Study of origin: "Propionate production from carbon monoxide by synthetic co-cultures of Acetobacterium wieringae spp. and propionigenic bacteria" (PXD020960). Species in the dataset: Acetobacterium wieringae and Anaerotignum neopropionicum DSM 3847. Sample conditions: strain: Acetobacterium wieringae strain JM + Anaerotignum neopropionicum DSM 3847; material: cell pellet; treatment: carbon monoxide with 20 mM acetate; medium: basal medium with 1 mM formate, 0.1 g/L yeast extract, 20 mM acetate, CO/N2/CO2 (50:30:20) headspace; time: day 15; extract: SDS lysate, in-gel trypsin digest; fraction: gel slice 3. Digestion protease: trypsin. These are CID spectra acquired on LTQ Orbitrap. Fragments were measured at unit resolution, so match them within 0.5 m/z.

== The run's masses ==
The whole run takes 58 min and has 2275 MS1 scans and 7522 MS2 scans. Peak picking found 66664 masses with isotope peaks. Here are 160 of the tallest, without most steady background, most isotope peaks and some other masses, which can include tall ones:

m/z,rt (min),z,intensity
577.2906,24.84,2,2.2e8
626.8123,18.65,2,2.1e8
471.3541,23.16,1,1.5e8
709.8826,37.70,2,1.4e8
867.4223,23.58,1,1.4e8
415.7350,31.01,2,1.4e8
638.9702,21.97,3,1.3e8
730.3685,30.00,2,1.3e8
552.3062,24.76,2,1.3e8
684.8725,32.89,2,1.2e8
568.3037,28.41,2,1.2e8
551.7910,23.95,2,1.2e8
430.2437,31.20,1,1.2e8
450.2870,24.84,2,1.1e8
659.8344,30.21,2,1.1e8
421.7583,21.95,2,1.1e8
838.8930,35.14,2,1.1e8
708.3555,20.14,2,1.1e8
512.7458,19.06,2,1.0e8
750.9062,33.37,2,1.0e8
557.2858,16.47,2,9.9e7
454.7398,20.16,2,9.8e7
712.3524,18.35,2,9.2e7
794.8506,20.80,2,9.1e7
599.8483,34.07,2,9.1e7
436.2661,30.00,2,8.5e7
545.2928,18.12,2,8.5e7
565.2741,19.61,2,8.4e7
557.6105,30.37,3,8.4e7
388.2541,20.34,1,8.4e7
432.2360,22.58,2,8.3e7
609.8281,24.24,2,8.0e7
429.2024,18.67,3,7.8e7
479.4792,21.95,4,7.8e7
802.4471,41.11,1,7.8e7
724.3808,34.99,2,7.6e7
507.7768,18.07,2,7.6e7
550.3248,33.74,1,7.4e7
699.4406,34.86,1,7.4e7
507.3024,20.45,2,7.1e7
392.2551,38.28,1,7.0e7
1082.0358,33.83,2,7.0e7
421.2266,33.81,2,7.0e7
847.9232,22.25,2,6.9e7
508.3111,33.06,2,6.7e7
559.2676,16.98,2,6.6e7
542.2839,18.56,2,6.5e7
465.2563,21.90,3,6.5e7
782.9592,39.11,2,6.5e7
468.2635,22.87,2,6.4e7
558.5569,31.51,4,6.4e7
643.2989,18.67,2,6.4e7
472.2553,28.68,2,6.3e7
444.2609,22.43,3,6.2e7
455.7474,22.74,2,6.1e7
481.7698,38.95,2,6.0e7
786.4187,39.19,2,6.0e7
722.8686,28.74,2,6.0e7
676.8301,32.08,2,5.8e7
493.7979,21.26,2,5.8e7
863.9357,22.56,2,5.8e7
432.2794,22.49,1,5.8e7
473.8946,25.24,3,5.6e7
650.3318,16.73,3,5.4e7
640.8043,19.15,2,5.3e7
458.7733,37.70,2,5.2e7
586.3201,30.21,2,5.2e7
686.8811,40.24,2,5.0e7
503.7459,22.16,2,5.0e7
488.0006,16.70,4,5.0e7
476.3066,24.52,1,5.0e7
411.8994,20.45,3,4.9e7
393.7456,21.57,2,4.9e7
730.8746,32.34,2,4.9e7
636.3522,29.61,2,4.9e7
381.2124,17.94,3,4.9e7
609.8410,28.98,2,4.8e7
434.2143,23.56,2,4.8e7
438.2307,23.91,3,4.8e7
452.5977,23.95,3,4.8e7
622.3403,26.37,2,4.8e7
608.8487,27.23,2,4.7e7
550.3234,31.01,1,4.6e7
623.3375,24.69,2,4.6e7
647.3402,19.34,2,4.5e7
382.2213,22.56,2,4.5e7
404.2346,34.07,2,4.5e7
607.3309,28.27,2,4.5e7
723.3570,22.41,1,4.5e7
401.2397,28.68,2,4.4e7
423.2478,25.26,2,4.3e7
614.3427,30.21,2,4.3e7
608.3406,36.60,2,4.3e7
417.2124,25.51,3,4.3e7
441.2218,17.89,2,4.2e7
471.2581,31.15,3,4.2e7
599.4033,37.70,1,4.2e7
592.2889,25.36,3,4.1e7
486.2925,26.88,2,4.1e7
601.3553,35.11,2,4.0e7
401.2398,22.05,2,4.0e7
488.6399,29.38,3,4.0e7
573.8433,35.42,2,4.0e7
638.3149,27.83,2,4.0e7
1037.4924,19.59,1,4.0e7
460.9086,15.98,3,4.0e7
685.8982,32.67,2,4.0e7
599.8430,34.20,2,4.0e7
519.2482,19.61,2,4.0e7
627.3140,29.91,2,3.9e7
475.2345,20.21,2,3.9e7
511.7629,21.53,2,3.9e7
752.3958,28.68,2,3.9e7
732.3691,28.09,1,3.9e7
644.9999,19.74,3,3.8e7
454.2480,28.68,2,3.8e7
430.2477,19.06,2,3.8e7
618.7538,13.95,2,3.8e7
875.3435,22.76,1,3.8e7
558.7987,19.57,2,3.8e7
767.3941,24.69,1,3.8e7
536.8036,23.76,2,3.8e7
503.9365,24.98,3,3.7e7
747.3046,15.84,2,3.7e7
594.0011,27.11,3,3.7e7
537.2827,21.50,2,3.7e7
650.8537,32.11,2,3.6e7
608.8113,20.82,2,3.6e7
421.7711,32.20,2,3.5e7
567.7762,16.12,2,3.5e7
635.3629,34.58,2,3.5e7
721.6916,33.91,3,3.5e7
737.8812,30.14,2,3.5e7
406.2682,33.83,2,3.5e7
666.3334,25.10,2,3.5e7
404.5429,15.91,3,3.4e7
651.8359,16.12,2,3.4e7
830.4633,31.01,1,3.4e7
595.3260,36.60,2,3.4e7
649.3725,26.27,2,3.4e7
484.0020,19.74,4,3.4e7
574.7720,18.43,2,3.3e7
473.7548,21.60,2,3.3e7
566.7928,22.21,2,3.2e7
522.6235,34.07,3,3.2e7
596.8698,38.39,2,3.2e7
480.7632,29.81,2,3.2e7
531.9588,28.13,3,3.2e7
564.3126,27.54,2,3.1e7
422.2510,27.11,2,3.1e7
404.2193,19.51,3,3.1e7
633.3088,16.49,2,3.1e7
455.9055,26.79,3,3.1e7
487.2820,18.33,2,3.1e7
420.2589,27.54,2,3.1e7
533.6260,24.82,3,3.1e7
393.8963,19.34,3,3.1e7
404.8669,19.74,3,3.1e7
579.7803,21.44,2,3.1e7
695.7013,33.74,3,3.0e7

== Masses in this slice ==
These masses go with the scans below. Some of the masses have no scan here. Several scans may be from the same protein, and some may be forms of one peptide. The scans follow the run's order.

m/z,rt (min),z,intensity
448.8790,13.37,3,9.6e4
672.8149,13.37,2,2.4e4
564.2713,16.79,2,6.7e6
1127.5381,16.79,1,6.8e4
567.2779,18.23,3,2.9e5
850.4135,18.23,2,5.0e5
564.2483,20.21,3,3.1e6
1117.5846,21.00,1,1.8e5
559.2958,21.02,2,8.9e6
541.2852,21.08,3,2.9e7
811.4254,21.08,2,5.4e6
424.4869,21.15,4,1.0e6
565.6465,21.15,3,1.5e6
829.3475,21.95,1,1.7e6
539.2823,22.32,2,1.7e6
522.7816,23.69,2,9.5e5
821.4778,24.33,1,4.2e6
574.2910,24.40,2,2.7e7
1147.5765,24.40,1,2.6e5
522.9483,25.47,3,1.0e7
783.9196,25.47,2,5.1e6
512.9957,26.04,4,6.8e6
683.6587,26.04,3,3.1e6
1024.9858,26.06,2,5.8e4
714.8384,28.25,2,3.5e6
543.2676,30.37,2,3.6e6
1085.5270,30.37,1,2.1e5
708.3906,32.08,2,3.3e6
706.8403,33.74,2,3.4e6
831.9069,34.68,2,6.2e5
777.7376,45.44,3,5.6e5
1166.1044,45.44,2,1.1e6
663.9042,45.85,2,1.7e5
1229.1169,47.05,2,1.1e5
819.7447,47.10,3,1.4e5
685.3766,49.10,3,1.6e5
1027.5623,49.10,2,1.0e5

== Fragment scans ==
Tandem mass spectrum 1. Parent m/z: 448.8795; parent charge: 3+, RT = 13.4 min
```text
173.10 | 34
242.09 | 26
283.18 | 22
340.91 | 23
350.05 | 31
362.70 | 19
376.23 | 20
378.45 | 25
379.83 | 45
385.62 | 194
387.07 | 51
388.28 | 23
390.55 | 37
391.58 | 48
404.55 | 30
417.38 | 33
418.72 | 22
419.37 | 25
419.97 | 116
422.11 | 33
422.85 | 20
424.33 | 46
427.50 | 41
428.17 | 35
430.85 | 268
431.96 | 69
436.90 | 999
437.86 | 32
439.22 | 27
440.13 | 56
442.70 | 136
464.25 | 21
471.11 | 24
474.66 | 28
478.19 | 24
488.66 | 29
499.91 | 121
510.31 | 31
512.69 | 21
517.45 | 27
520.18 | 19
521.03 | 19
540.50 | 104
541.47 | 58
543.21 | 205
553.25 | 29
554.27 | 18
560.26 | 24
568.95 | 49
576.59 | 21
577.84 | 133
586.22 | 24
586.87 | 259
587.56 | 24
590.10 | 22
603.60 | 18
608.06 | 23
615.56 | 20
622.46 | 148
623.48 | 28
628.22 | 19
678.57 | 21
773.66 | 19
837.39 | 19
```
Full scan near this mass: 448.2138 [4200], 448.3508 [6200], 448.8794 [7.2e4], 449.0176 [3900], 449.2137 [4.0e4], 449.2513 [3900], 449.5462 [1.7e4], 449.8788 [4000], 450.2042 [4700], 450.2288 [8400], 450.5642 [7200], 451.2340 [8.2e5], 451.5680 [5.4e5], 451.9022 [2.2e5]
Possible peptides: {"DGSSC[Carbamidomethyl]GHVAVVEK": 0.99}
Protein: CHAP domain-containing protein (FXB42_10125, A0A5D0WKJ6, Acetobacterium wieringae)
What each peak is: y8²⁺ (419.97) | y9²⁺ (499.91) | y10²⁺ (543.21) | y11²⁺ (586.87) | b2 (173.10) | y11-H2O²⁺ (577.84) | b3-H2O (242.09)

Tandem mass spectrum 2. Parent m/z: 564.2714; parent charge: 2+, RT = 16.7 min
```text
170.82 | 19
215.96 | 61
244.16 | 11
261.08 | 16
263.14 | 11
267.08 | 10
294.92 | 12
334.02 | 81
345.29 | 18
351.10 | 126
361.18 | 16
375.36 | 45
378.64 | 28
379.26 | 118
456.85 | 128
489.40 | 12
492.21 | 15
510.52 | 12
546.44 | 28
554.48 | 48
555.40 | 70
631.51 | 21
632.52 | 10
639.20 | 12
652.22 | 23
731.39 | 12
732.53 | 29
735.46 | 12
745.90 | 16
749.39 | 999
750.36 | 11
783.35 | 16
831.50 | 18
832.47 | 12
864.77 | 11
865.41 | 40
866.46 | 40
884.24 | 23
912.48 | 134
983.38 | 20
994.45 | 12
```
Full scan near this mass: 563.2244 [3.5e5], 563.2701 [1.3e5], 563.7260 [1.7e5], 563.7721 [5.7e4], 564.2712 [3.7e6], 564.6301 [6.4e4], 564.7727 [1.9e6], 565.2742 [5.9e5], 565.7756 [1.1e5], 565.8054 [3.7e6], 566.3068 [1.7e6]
Possible peptides: {"SGAYPYGSTPK": 0.99}
Protein: CHAP domain-containing protein (FXB42_10125, A0A5D0WKJ6, Acetobacterium wieringae)
What each peak is: y6 (652.22) | y7 (749.39) | y7²⁺ (375.36) | y8 (912.48) | y8²⁺ (456.85) | y9 (983.38) | b3 (215.96) | b4 (379.26) | b9 (884.24) | y7-NH3 (732.53) | a4 (351.10) | p-H2O²⁺ (555.40) | y7+i (750.36)

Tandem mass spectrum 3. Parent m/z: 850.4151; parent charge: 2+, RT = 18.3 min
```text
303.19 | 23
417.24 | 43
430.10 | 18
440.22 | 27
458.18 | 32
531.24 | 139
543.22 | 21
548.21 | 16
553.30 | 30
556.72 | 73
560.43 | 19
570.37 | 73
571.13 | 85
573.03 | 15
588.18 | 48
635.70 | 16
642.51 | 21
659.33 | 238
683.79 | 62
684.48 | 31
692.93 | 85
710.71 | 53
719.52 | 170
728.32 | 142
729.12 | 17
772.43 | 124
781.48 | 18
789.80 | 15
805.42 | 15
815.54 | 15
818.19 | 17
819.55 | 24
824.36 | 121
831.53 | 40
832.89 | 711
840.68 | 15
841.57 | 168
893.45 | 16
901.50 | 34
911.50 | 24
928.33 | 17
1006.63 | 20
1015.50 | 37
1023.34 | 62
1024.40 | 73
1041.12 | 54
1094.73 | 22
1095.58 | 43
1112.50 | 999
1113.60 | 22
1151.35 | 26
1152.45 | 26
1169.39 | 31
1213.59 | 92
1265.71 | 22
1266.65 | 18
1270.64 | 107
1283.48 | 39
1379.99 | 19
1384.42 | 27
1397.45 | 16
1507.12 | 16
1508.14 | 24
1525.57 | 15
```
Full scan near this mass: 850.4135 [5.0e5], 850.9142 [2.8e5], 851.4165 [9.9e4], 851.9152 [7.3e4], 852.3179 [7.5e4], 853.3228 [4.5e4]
Possible peptides: {"MIANGTPNEIQNNQR": 0.99}
Protein: Lipopolysaccharide export system ATP-binding protein LptB (lptB_1, A0A136WHL6, Anaerotignum neopropionicum)
What each peak is: y2 (303.19) | y3 (417.24) | y4 (531.24) | y5 (659.33) | y6 (772.43) | y7 (901.50) | y8 (1015.50) | y9 (1112.50) | y9²⁺ (556.72) | y10 (1213.59) | y11 (1270.64) | y12²⁺ (692.93) | y13²⁺ (728.32) | b6 (588.18) | b12 (1283.48) | y9-NH3 (1095.58) | y12-H2O²⁺ (683.79) | y13-H2O²⁺ (719.52) | b6-H2O (570.37) | b6-NH3 (571.13) | b9-NH3 (911.50) | b10-H2O (1023.34) | b10-NH3 (1024.40) | b12-H2O (1265.71) | p-H2O²⁺ (841.57) | y9+i (1113.60)

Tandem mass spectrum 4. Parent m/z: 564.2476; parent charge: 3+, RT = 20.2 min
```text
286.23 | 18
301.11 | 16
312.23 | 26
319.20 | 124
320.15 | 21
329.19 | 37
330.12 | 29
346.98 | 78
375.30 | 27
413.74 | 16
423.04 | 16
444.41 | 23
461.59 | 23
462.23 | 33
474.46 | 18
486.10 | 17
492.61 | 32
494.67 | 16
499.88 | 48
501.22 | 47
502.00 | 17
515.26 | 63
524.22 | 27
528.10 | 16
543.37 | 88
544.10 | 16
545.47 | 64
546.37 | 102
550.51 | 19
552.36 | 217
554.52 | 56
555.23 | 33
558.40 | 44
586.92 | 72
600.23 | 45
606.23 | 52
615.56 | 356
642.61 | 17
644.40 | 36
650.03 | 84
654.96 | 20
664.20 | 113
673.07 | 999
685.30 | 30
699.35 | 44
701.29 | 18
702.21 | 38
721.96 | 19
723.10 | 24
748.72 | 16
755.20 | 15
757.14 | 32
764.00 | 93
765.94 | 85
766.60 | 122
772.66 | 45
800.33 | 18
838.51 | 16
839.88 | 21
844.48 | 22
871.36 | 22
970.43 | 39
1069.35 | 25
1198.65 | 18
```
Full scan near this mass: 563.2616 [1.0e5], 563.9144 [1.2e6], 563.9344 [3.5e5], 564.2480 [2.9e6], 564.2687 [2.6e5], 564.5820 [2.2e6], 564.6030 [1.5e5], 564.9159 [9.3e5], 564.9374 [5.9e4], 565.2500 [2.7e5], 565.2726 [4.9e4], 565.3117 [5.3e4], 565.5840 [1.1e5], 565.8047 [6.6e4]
Relative to scan 1, this peptide measures about 346.10 Da heavier. Shared peaks include that scan's y9²⁺, y10²⁺ and y11²⁺.
Possible peptides: {"C[Carbamidomethyl]WDGSSC[Carbamidomethyl]GHVAVVEK": 0.99}
Protein: CHAP domain-containing protein (FXB42_10125, A0A5D0WKJ6, Acetobacterium wieringae)
What each peak is: y3 (375.30) | y5 (545.47) | y6 (644.40) | y8 (838.51) | y9²⁺ (499.88) | y10²⁺ (543.37) | y11²⁺ (586.92) | y12²⁺ (615.56) | y13²⁺ (673.07) | y14²⁺ (765.94) | b3 (462.23) | b5 (606.23) | b9²⁺ (524.22) | b2-H2O (329.19) | b4-H2O (501.22) | b12-H2O²⁺ (650.03) | b14-H2O²⁺ (764.00) | a2 (319.20) | y13-H2O²⁺ or y13-NH3²⁺ (664.20) | p-H2O³⁺ (558.40)

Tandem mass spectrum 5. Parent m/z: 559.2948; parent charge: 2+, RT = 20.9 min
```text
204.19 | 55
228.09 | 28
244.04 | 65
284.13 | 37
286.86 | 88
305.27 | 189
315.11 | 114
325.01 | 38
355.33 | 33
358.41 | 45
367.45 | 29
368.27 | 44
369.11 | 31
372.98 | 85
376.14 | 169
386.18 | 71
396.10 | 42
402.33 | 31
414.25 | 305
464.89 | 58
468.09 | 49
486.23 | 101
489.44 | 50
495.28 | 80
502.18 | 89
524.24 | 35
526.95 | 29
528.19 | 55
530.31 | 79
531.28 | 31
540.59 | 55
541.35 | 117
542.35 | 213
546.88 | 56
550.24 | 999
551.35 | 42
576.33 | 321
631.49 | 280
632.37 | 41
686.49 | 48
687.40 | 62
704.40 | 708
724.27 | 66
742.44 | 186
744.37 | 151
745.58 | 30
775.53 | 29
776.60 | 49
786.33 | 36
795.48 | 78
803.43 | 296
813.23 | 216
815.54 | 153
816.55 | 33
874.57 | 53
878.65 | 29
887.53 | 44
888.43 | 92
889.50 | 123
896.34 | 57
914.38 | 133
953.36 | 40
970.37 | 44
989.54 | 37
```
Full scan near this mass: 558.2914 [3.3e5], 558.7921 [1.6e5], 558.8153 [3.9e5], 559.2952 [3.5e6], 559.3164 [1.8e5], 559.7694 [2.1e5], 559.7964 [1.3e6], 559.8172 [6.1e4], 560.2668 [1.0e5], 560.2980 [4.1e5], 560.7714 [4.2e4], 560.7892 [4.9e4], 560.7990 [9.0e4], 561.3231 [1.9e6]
Possible peptides: {"GADAVQSLATGK": 0.99}
Protein: Arginine-binding extracellular protein ArtP (artP, A0A136WFD9, Anaerotignum neopropionicum)
What each peak is: y2 (204.19) | y3 (305.27) | y4 (376.14) | y5 (489.44) | y6 (576.33) | y7 (704.40) | y8 (803.43) | y9 (874.57) | y10 (989.54) | b3 (244.04) | b4 (315.11) | b5 (414.25) | b6 (542.35) | b8 (742.44) | b9 (813.23) | b10 (914.38) | y7-H2O (686.49) | y7-NH3 (687.40) | y8-NH3 (786.33) | b5-H2O (396.10) | b6-H2O (524.24) | b8-H2O (724.27) | b9-H2O (795.48) | b11-H2O (953.36) | a5 (386.18) | p-H2O²⁺ (550.24)

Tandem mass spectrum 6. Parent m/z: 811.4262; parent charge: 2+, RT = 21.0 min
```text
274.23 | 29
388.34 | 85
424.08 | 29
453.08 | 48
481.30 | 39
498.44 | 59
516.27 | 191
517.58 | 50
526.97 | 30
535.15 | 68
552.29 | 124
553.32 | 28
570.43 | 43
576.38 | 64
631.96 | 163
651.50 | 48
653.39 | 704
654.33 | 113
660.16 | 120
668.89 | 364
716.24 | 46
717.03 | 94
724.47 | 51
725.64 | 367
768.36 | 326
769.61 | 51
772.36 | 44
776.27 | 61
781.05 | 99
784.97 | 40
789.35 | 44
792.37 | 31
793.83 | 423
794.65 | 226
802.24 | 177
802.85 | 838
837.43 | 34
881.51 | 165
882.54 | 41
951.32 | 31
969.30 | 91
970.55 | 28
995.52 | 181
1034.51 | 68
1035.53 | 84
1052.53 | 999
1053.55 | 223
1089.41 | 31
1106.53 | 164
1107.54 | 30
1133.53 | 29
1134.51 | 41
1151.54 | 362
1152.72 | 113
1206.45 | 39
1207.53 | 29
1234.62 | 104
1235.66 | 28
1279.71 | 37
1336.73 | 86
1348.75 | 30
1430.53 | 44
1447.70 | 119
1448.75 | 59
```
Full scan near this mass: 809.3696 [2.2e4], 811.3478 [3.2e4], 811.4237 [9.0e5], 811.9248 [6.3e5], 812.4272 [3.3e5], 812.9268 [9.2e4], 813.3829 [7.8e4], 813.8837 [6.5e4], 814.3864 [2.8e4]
Possible peptides: {"ATIGQVGNLDHQNVR": 0.99}
Protein: Large ribosomal subunit protein uL2 (rplB, A0A1F2PKA0, Acetobacterium wieringae)
What each peak is: y2 (274.23) | y3 (388.34) | y4 (516.27) | y5 (653.39) | y6 (768.36) | y7 (881.51) | y8 (995.52) | y9 (1052.53) | y9²⁺ (526.97) | y10 (1151.54) | y10²⁺ (576.38) | y11 (1279.71) | y12 (1336.73) | y12²⁺ (668.89) | y13²⁺ (725.64) | b6 (570.43) | b11 (1106.53) | b12 (1234.62) | b13 (1348.75) | b14 (1447.70) | y9-H2O (1034.51) | y9-NH3 (1035.53) | y10-H2O (1133.53) | y10-NH3 (1134.51) | b5-H2O (453.08) | b6-H2O (552.29) | b9-NH3 (837.43) | p-H2O²⁺ (802.24) | y5+i (654.33) | y7+i (882.54) | y9+i (1053.55) | b11+i (1107.54) | y10+i (1152.72) | b12+i (1235.66) | b14+i (1448.75)

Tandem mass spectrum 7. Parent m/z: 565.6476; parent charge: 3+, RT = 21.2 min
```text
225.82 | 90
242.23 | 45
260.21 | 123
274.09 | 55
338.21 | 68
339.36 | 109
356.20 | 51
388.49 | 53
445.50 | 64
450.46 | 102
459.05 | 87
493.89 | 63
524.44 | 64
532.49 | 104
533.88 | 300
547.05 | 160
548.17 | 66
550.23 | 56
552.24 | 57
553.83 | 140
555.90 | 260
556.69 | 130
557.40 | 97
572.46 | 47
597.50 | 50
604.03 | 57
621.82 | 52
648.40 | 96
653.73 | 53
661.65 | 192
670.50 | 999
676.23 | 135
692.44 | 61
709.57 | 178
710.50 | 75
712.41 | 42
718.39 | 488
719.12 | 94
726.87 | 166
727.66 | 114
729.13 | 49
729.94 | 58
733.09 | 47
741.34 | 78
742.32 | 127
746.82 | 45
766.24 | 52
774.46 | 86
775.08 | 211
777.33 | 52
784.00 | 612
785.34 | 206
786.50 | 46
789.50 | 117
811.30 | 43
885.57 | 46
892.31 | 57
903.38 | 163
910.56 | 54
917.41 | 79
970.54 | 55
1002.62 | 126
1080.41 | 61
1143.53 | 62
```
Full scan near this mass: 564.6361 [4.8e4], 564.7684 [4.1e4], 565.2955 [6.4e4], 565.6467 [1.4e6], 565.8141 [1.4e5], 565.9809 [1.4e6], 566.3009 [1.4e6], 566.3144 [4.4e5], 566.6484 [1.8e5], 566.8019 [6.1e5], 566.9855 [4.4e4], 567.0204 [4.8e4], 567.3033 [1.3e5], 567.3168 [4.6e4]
Possible peptides: {"KNIPVGTTVHC[Carbamidomethyl]VELK": 0.99}
Protein: Large ribosomal subunit protein uL2 (rplB, A0A1F2PKA0, Acetobacterium wieringae)
What each peak is: y2 (260.21) | y5 (648.40) | y6 (785.34) | y10 (1143.53) | y10²⁺ (572.46) | y11²⁺ (621.82) | y12²⁺ (670.50) | y13²⁺ (726.87) | y14²⁺ (784.00) | b3 (356.20) | b5 (552.24) | b8 (811.30) | b9 (910.56) | b13²⁺ (718.39) | y2-H2O (242.23) | b3-H2O (338.21) | b7-H2O (692.44) | b13-H2O²⁺ (709.57) | b14²⁺ or y14-H2O²⁺ (775.08) | y6+i (786.50)

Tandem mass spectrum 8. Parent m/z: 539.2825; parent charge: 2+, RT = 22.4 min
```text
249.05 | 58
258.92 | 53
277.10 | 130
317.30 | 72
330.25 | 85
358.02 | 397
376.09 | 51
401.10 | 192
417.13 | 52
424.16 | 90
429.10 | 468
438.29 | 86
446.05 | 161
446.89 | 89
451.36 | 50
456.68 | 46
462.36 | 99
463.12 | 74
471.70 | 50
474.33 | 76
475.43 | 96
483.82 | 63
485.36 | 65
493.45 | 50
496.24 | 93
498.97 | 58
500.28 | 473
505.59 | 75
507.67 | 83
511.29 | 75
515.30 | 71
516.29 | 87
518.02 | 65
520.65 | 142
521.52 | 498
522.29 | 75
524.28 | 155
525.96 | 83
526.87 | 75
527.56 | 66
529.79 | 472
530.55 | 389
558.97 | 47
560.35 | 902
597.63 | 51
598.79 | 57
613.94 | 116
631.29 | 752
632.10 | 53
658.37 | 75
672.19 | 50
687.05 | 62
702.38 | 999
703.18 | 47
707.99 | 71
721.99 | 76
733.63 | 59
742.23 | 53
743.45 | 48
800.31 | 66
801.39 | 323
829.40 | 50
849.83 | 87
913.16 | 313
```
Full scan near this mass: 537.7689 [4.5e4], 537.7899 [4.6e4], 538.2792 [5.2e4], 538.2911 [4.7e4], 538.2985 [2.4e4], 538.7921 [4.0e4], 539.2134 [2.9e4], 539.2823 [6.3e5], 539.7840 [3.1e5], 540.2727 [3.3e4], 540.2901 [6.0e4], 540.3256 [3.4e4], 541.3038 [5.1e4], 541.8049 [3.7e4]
Possible peptides: {"EFVAANEGLK": 0.99}
Protein: Arginine-binding extracellular protein ArtP (artP, A0A136WFD9, Anaerotignum neopropionicum)
What each peak is: y3 (317.30) | y5 (560.35) | y6 (631.29) | y7 (702.38) | y8 (801.39) | y8²⁺ (401.10) | b2 (277.10) | b3 (376.09) | b5-H2O (500.28) | b8-H2O (800.31) | a2 (249.05) | y6+i (632.10) | y7+i (703.18)

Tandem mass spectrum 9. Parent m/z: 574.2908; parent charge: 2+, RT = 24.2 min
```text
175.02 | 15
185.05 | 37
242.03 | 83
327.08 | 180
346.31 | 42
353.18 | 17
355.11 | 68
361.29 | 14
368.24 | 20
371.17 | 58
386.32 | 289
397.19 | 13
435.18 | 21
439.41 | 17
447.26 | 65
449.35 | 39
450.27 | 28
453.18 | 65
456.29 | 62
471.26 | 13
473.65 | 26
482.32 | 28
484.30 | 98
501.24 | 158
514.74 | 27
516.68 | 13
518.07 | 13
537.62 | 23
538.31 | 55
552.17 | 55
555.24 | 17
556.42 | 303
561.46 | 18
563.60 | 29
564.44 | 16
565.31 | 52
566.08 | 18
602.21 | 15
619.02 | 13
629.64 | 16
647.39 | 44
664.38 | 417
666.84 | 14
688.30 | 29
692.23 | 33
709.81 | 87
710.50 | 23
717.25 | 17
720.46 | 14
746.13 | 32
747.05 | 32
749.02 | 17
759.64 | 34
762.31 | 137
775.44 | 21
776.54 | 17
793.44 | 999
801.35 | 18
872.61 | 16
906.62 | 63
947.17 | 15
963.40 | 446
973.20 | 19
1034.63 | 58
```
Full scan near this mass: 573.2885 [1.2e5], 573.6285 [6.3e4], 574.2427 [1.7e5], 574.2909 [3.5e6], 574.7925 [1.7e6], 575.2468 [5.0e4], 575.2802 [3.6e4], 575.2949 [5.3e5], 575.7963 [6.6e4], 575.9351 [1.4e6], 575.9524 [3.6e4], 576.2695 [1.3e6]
Possible peptides: {"IAGIEYDPNR": 0.99}
Protein: Large ribosomal subunit protein uL2 (rplB, A0A1F2PKA0, Acetobacterium wieringae)
What each peak is: y3 (386.32) | y4 (501.24) | y5 (664.38) | y6 (793.44) | y7 (906.62) | y8 (963.40) | y8²⁺ (482.32) | y9 (1034.63) | b2 (185.05) | b3 (242.03) | b4 (355.11) | b5 (484.30) | b7 (762.31) | y3-H2O (368.24) | y6-H2O (775.44) | a4 (327.08) | a5 (456.29) | p-H2O²⁺ (565.31)

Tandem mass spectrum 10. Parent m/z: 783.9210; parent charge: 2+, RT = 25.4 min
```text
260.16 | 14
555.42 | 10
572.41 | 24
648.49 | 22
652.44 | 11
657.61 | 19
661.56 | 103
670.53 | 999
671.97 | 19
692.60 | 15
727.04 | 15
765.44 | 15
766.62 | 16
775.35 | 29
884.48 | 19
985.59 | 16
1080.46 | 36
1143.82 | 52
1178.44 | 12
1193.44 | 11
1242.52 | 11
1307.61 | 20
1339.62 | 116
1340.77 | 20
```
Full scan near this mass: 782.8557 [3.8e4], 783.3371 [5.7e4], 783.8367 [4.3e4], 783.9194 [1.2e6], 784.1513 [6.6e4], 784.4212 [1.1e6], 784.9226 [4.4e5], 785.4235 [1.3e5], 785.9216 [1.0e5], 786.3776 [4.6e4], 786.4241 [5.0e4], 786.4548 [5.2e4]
Compared with scan 7, the neutral mass is about 128.09 Da lighter. The peaks in common include scan 7's y2, y5, y10, y10²⁺ and y12²⁺.
Possible peptides: {"NIPVGTTVHC[Carbamidomethyl]VELK": 0.99}
Protein: Large ribosomal subunit protein uL2 (rplB, A0A1F2PKA0, Acetobacterium wieringae)
What each peak is: y2 (260.16) | y5 (648.49) | y10 (1143.82) | y10²⁺ (572.41) | y12 (1339.62) | y12²⁺ (670.53) | b12 (1307.61) | y12-H2O²⁺ (661.56) | y12+i (1340.77)

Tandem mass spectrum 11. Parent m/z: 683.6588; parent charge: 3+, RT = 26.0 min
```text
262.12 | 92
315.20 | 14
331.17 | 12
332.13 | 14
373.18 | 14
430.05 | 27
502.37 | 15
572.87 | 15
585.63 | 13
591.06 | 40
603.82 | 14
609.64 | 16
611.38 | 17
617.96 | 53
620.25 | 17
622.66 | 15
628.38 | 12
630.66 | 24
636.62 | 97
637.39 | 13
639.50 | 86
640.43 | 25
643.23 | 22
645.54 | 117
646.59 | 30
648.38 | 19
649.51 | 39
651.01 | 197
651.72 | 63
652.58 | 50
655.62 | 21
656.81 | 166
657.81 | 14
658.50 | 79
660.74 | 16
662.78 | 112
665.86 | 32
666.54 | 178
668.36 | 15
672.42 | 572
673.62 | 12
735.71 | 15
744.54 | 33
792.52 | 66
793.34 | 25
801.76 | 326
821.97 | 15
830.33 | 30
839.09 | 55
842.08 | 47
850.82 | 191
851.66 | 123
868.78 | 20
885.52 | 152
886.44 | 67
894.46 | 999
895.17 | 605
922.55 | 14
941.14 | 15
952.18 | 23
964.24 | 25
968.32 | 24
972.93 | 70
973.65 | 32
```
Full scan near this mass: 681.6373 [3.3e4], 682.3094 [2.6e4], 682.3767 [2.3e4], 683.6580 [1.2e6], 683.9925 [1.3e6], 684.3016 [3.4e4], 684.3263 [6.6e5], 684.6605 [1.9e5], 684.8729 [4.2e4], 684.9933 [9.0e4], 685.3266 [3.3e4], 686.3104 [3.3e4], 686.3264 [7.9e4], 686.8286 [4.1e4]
Possible peptides: {"NM[Oxidation]SVNTFEEITKHEPEK": 0.99}
Protein: Large ribosomal subunit protein uL2 (rplB, A0A1F2PKA0, Acetobacterium wieringae)
What each peak is: y5 (639.50) | y12²⁺ (744.54) | y13²⁺ (801.76) | y14²⁺ (850.82) | y15²⁺ (894.46) | b2 (262.12) | b14²⁺ (839.09) | b16²⁺ (952.18) | y15-H2O²⁺ (885.52) | y5+i (640.43)

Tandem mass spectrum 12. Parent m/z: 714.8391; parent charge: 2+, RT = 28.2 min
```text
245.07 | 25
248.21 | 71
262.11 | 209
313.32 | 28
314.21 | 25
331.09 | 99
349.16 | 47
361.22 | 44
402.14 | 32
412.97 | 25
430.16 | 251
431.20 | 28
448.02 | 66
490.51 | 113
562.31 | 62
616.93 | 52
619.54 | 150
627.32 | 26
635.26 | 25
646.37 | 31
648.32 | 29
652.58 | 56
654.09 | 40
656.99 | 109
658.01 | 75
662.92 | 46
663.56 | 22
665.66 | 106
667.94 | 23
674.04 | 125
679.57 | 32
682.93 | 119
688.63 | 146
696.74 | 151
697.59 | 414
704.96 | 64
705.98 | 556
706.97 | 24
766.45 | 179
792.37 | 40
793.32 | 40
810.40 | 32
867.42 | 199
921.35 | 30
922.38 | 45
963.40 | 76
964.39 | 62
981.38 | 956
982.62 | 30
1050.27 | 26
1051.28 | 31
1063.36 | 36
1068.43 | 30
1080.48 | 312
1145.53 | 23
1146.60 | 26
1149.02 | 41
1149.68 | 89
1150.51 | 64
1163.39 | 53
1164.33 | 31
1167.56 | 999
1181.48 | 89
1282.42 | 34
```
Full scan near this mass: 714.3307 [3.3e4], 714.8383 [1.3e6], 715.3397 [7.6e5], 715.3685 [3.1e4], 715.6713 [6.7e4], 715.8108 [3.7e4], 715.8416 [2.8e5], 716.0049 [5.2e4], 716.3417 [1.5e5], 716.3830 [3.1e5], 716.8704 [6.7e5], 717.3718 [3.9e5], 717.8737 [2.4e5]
Possible peptides: {"NM[Oxidation]SVNTFEEITK": 0.99}
Protein: Large ribosomal subunit protein uL2 (rplB, A0A1F2PKA0, Acetobacterium wieringae)
What each peak is: y2 (248.21) | y3 (361.22) | y4 (490.51) | y5 (619.54) | y6 (766.45) | y7 (867.42) | y8 (981.38) | y9 (1080.48) | y10 (1167.56) | b2 (262.11) | b3 (349.16) | b4 (448.02) | b5 (562.31) | b7 (810.40) | b9 (1068.43) | b10 (1181.48) | b11 (1282.42) | y8-H2O (963.40) | y10-H2O (1149.68) | b2-NH3 (245.07) | b3-H2O (331.09) | b4-H2O (430.16) | b6-NH3 (646.37) | b7-H2O (792.37) | b8-H2O (921.35) | b8-NH3 (922.38) | b9-H2O (1050.27) | b9-NH3 (1051.28) | b10-H2O (1163.39) | a6 (635.26) | p-H2O²⁺ (705.98)

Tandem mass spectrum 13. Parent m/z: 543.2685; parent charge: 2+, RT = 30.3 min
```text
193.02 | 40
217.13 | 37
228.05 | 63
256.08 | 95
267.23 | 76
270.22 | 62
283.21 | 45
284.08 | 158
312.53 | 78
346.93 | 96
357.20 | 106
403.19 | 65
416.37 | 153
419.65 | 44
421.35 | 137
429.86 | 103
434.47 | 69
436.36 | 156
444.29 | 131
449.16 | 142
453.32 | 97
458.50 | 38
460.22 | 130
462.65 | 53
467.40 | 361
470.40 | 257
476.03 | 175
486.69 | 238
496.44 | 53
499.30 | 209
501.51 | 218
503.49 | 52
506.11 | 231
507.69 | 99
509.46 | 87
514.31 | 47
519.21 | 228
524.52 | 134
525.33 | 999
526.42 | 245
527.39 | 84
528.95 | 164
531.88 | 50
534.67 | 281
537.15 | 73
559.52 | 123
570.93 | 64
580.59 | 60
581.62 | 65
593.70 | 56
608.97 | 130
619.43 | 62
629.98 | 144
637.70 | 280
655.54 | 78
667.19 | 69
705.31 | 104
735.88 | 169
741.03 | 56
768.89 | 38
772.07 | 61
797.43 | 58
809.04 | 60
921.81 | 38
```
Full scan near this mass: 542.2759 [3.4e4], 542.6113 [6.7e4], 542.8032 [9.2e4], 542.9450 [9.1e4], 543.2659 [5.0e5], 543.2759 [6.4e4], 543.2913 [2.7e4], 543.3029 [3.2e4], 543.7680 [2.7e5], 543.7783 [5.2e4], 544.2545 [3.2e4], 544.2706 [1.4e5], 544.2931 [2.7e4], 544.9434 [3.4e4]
Possible peptides: {"GYDLGIEYR": 0.90}
Protein: CHAP domain-containing protein (FXB42_10125, A0A5D0WKJ6, Acetobacterium wieringae)
What each peak is: y3 (467.40) | b4 (449.16) | a2 (193.02) | b5 or y8-H2O²⁺ (506.11)

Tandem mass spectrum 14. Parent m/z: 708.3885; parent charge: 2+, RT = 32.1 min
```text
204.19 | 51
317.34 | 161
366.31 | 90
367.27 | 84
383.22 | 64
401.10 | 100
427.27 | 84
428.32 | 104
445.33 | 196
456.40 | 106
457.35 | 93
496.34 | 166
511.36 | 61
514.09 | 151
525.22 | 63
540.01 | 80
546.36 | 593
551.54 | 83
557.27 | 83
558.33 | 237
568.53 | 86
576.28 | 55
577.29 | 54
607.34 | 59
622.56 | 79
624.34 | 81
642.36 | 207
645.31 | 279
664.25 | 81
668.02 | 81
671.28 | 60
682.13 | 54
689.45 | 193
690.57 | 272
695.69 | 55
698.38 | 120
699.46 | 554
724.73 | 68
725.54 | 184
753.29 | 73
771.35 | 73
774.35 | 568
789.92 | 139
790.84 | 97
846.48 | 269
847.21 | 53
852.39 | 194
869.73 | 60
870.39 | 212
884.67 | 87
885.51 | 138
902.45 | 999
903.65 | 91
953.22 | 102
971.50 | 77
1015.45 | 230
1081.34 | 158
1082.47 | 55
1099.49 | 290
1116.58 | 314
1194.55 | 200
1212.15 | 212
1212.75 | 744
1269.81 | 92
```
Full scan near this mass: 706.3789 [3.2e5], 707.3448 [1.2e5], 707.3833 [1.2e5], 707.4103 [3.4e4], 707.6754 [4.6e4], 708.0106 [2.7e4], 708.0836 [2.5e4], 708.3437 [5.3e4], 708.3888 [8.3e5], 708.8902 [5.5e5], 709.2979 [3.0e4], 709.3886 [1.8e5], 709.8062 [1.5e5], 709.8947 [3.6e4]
Possible peptides: {"IGETLQEVTQIGK": 0.99}
Protein: MOSC domain protein (ACWI_35490, A0A1F2PEA9, Acetobacterium wieringae)
What each peak is: y2 (204.19) | y3 (317.34) | y4 (445.33) | y5 (546.36) | y6 (645.31) | y7 (774.35) | y8 (902.45) | y9 (1015.45) | y10 (1116.58) | b4 (401.10) | b5 (514.09) | b6 (642.36) | b7 (771.35) | b8 (870.39) | b9 (971.50) | b10 (1099.49) | b11 (1212.75) | b12 (1269.81) | y4-H2O (427.27) | y8-NH3 (885.51) | b4-H2O (383.22) | b5-H2O (496.34) | b6-H2O (624.34) | b7-H2O (753.29) | b8-H2O (852.39) | b11-H2O (1194.55) | p-H2O²⁺ (699.46)

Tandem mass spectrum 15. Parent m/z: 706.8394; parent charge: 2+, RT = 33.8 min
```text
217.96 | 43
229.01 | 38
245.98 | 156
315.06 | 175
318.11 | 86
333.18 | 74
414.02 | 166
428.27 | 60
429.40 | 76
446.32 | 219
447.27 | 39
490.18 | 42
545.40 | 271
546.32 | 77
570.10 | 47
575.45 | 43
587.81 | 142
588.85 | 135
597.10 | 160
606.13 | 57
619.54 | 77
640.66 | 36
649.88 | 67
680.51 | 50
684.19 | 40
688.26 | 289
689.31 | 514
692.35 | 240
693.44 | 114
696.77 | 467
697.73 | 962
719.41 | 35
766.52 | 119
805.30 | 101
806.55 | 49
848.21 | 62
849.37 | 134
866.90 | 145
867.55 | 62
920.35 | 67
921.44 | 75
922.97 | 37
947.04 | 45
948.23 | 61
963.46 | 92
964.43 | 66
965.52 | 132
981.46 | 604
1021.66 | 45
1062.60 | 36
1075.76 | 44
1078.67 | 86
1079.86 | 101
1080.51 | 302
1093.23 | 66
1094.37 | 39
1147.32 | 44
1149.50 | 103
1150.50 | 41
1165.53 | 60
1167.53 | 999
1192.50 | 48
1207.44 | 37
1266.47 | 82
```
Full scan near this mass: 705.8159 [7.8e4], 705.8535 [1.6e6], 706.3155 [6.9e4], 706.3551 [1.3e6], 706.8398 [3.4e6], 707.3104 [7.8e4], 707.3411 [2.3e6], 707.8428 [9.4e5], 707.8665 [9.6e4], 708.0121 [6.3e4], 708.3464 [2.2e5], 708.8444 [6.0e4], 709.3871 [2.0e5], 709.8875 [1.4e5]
Compared with scan 12, this peptide measures about 16.00 Da lighter. Recurring here: scan 12's y4, y6, y7, y8, y9 and y10. Moved by the same mass: that scan's b2 to 245.98, b3 to 333.18, b10 to 1165.53, b11 to 1266.47.
Possible peptides: {"NMSVNTFEEITK": 0.99}
Protein: Large ribosomal subunit protein uL2 (rplB, A0A1F2PKA0, Acetobacterium wieringae)
What each peak is: y4 (490.18) | y6 (766.52) | y7 (867.55) | y8 (981.46) | y9 (1080.51) | y10 (1167.53) | y11²⁺ (649.88) | b2 (245.98) | b3 (333.18) | b10 (1165.53) | b11 (1266.47) | y7-H2O (849.37) | y8-H2O (963.46) | y9-H2O (1062.60) | y10-H2O (1149.50) | b2-NH3 (229.01) | b3-H2O (315.06) | b4-H2O (414.02) | p-H2O²⁺ (697.73)

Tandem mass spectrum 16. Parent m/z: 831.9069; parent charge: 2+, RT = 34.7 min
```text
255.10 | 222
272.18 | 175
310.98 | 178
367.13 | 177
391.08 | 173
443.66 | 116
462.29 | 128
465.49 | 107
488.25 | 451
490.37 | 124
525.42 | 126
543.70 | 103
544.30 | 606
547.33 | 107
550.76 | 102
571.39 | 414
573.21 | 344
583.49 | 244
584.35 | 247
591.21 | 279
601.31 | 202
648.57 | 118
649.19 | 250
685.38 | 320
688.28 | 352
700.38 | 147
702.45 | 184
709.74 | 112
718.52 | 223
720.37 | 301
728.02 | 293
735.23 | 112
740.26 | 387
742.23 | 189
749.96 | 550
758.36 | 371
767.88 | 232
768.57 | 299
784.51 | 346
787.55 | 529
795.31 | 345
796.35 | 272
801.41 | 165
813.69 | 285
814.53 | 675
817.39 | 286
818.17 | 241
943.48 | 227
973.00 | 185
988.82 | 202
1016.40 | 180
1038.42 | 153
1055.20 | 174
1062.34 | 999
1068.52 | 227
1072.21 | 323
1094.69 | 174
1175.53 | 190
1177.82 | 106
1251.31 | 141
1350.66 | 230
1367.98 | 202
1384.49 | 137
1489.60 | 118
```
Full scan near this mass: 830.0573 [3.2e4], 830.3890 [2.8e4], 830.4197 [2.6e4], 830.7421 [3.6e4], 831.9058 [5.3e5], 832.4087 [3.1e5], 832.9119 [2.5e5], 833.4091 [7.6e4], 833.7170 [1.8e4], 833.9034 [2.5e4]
Possible peptides: {"IDC[Carbamidomethyl]VIIDNEPAKEF": 0.50, "anything else": 0.50}
Protein: Arginine-binding extracellular protein ArtP (artP, A0A136WFD9, Anaerotignum neopropionicum), if the peptide is right
What each peak is: y5 (591.21) | y6 (720.37) | y9 (1062.34) | y10 (1175.53) | b4 (488.25) | b5 (601.31) | b8 (943.48) | b9 (1072.21) | b12-H2O (1350.66) | a5 or y5-H2O (573.21)

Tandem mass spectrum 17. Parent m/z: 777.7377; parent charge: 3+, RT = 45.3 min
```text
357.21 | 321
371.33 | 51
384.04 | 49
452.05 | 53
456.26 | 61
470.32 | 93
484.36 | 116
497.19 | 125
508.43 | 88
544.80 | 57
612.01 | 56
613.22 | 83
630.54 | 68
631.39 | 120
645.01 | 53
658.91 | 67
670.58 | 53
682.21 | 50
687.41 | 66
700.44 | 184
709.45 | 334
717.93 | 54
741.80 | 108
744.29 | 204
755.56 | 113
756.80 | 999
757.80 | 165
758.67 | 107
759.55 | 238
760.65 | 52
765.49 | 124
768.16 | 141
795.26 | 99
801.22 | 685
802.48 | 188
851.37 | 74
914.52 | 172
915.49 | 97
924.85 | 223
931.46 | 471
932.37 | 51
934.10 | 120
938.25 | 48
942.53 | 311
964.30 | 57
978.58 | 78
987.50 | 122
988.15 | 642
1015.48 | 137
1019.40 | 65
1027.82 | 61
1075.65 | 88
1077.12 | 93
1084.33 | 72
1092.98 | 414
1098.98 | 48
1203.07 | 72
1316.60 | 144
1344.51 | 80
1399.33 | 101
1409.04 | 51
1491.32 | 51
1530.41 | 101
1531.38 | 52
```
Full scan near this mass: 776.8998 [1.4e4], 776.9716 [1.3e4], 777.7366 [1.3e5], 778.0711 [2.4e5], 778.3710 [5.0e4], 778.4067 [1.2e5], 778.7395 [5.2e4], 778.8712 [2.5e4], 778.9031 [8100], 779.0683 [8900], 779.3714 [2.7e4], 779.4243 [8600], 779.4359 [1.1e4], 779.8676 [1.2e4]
Possible peptides: {"VGDVIFSGPESDITIGNC[Carbamidomethyl]LPLK": 0.99}
Protein: Large ribosomal subunit protein uL2 (rplB, A0A1F2PKA0, Acetobacterium wieringae)
What each peak is: y3 (357.21) | y4 (470.32) | y6 (744.29) | y7 (801.22) | y8 (914.52) | y9 (1015.48) | y9²⁺ (508.43) | y17²⁺ (924.85) | b4 (371.33) | b5 (484.36) | b6 (631.39) | b11²⁺ (544.80) | b13 (1316.60) | b13²⁺ (658.91) | b14²⁺ (709.45) | b18²⁺ (931.46) | b19²⁺ (988.15) | b21²⁺ (1092.98) | b15-H2O²⁺ (756.80) | a5 (456.26) | b14-H2O²⁺ or b7-H2O (700.44) | y8+i (915.49)

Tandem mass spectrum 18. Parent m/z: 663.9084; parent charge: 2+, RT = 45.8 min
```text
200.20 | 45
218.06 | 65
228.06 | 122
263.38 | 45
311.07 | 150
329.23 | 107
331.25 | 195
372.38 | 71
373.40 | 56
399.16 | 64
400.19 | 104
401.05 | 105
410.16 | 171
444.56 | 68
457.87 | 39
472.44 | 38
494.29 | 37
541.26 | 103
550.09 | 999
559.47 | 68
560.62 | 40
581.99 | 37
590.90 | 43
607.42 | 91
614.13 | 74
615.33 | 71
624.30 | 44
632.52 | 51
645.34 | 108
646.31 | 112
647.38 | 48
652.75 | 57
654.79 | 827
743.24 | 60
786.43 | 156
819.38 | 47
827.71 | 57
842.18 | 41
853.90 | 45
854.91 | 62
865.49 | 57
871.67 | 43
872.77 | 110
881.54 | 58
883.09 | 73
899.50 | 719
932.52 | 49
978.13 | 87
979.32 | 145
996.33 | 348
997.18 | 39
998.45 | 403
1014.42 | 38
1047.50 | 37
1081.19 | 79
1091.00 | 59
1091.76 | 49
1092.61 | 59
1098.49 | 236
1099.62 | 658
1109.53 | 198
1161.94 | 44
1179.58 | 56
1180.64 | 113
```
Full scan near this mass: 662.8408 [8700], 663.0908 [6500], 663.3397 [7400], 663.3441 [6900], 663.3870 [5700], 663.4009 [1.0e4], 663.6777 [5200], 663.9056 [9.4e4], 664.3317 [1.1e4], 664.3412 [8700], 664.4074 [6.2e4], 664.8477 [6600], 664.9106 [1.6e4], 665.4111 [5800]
Possible peptides: {"NLTVLENVLIAK": 0.99}
Protein: Lipopolysaccharide export system ATP-binding protein LptB (lptB_1, A0A136WHL6, Anaerotignum neopropionicum)
What each peak is: y2 (218.06) | y3 (331.25) | y7 (786.43) | y8 (899.50) | y9 (998.45) | y10 (1099.62) | y10²⁺ (550.09) | b2 (228.06) | b5 (541.26) | b9 (996.33) | b10 (1109.53) | b11 (1180.64) | y8-H2O (881.54) | b3-H2O (311.07) | b4-H2O (410.16) | b8-H2O (865.49) | b10-NH3 (1092.61) | a4 (400.19) | b3 or y6²⁺ (329.23) | p-H2O²⁺ (654.79) | b9+i (997.18)

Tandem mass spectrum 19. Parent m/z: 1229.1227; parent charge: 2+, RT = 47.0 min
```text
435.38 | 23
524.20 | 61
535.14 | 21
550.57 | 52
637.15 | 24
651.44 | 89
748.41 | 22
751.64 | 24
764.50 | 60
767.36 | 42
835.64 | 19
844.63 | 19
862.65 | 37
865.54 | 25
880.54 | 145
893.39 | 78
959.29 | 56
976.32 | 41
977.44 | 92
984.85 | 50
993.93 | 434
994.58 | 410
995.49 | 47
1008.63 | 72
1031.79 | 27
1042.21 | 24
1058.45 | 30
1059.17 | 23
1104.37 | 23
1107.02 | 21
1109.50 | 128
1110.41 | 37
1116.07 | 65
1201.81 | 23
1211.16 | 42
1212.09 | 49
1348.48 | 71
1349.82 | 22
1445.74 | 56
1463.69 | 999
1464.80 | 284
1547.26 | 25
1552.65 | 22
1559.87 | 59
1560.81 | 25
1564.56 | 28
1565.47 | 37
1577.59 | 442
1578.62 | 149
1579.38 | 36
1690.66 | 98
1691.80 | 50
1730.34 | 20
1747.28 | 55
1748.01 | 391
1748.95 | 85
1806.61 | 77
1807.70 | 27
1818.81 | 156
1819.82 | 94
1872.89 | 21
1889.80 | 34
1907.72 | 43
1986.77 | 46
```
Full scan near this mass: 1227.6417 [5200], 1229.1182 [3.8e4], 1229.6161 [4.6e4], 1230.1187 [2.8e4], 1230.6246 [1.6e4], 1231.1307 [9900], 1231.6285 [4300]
Possible peptides: {"LLDEPAAGLNPQETDELTDFIR": 0.99}
Protein: Lipopolysaccharide export system ATP-binding protein LptB (lptB_1, A0A136WHL6, Anaerotignum neopropionicum)
What each peak is: y3 (435.38) | y5 (651.44) | y6 (764.50) | y7 (893.39) | y8 (1008.63) | y9 (1109.50) | y12 (1463.69) | y13 (1577.59) | y14 (1690.66) | y15 (1748.01) | y16 (1818.81) | y18²⁺ (993.93) | y19²⁺ (1058.45) | y20²⁺ (1116.07) | b8 (767.36) | b9 (880.54) | b10 (994.58) | b15 (1564.56) | b18 (1907.72) | y12-H2O (1445.74) | y17-NH3 (1872.89) | b10-NH3 (977.44) | b10+i (995.49) | y9+i (1110.41) | y12+i (1464.80) | y13+i (1578.62) | y14+i (1691.80) | y15+i (1748.95) | y16+i (1819.82)

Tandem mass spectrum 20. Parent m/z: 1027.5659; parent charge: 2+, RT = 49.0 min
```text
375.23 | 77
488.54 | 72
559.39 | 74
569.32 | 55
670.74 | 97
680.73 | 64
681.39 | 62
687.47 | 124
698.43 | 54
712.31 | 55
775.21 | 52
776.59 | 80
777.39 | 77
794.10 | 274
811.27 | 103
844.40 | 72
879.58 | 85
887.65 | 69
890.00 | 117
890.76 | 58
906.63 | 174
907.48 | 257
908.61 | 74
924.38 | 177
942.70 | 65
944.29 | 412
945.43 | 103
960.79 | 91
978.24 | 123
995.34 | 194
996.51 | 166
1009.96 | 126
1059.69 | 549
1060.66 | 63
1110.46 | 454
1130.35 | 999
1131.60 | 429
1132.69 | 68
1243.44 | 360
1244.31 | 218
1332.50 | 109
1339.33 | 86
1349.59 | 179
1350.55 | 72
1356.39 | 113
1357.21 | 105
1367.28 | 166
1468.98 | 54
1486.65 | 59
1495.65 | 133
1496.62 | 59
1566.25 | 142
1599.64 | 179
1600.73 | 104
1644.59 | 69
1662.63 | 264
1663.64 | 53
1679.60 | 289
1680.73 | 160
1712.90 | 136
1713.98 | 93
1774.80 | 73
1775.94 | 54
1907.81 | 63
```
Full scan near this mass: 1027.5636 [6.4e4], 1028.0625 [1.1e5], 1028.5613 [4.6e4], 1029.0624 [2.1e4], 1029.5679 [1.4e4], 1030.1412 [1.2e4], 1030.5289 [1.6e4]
Possible peptides: {"VNGALNELIADGTVQAIIDK": 0.99}
Protein: Arginine-binding extracellular protein ArtP (artP, A0A136WFD9, Anaerotignum neopropionicum)
What each peak is: y3 (375.23) | y5 (559.39) | y6 (687.47) | y9 (944.29) | y10 (1059.69) | y11 (1130.35) | y12 (1243.44) | y13 (1356.39) | y15 (1599.64) | y16 (1712.90) | b6 (569.32) | b8 (811.27) | b9 (924.38) | b10 (995.34) | b11 (1110.46) | b14 (1367.28) | b15 (1495.65) | b17 (1679.60) | b19 (1907.81) | b8-NH3 (794.10) | b9-NH3 (907.48) | b14-H2O (1349.59) | b17-NH3 (1662.63) | b18-H2O (1774.80) | b10-NH3 or y19²⁺ (978.24) | b9-NH3+i (908.61) | y9+i (945.43) | y10+i (1060.66) | y12+i (1244.31) | y13+i (1357.21) | b15+i (1496.62) | y15+i (1600.73) | b17-NH3+i (1663.64) | b17+i (1680.73) | y16+i (1713.98) | b18-H2O+i (1775.94)

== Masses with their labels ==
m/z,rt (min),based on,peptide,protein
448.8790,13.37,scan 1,DGSSC[Carbamidomethyl]GHVAVVEK,CHAP domain-containing protein (A0A5D0WKJ6)
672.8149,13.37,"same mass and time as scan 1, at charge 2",DGSSC[Carbamidomethyl]GHVAVVEK,CHAP domain-containing protein (A0A5D0WKJ6)
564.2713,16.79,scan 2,SGAYPYGSTPK,CHAP domain-containing protein (A0A5D0WKJ6)
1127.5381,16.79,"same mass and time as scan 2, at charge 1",SGAYPYGSTPK,CHAP domain-containing protein (A0A5D0WKJ6)
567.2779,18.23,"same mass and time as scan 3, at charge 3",MIANGTPNEIQNNQR,Lipopolysaccharide export system ATP-binding protein LptB (A0A136WHL6)
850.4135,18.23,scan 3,MIANGTPNEIQNNQR,Lipopolysaccharide export system ATP-binding protein LptB (A0A136WHL6)
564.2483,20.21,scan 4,C[Carbamidomethyl]WDGSSC[Carbamidomethyl]GHVAVVEK,CHAP domain-containing protein (A0A5D0WKJ6)
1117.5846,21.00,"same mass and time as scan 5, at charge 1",GADAVQSLATGK,artP
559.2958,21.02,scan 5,GADAVQSLATGK,artP
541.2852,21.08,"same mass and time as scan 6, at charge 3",ATIGQVGNLDHQNVR,rplB
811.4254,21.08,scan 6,ATIGQVGNLDHQNVR,rplB
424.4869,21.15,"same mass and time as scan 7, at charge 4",KNIPVGTTVHC[Carbamidomethyl]VELK,rplB
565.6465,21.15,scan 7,KNIPVGTTVHC[Carbamidomethyl]VELK,rplB
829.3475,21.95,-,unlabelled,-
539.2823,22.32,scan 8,EFVAANEGLK,artP
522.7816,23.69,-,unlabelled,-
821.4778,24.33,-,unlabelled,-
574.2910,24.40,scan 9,IAGIEYDPNR,rplB
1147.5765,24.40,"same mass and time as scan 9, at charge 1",IAGIEYDPNR,rplB
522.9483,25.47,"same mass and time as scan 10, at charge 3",NIPVGTTVHC[Carbamidomethyl]VELK,rplB
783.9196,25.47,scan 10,NIPVGTTVHC[Carbamidomethyl]VELK,rplB
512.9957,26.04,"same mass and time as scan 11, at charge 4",NM[Oxidation]SVNTFEEITKHEPEK,rplB
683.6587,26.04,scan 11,NM[Oxidation]SVNTFEEITKHEPEK,rplB
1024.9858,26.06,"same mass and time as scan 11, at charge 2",NM[Oxidation]SVNTFEEITKHEPEK,rplB
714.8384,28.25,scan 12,NM[Oxidation]SVNTFEEITK,rplB
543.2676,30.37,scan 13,GYDLGIEYR,CHAP domain-containing protein (A0A5D0WKJ6)
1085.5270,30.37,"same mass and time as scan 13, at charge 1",GYDLGIEYR,CHAP domain-containing protein (A0A5D0WKJ6)
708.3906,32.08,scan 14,IGETLQEVTQIGK,MOSC domain protein (A0A1F2PEA9)
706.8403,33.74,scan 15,NMSVNTFEEITK,rplB
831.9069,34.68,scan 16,IDC[Carbamidomethyl]VIIDNEPAKEF (uncertain),"artP, if the peptide is right"
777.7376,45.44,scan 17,VGDVIFSGPESDITIGNC[Carbamidomethyl]LPLK,rplB
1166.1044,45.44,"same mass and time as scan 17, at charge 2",VGDVIFSGPESDITIGNC[Carbamidomethyl]LPLK,rplB
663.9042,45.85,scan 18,NLTVLENVLIAK,Lipopolysaccharide export system ATP-binding protein LptB (A0A136WHL6)
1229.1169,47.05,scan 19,LLDEPAAGLNPQETDELTDFIR,Lipopolysaccharide export system ATP-binding protein LptB (A0A136WHL6)
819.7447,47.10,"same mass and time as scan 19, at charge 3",LLDEPAAGLNPQETDELTDFIR,Lipopolysaccharide export system ATP-binding protein LptB (A0A136WHL6)
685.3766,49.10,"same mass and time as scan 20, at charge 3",VNGALNELIADGTVQAIIDK,artP
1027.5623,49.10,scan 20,VNGALNELIADGTVQAIIDK,artP

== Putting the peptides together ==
- Scans 1, 2, 4 and 13: 4 peptides of CHAP domain-containing protein (FXB42_10125, A0A5D0WKJ6, Acetobacterium wieringae). These scans cover residues 140-150, 156-170 and 368-376 of its 476 residues.
- Scans 3, 18 and 19: 3 peptides of Lipopolysaccharide export system ATP-binding protein LptB (lptB_1, A0A136WHL6, Anaerotignum neopropionicum). These scans cover residues 118-129, 198-219 and 254-268 of its 280 residues.
- Scans 5, 8 and 20: 3 peptides of Arginine-binding extracellular protein ArtP (artP, A0A136WFD9, Anaerotignum neopropionicum). These scans cover residues 187-198, 211-220 and 245-264 of its 269 residues. Scan 16 may belong here too.
- Scans 6, 7, 9, 10, 11, 12, 15 and 17: 7 peptides of Large ribosomal subunit protein uL2 (rplB, A0A1F2PKA0, Acetobacterium wieringae). These scans cover residues 15-31, 78-87, 112-147 and 190-204 of its 277 residues.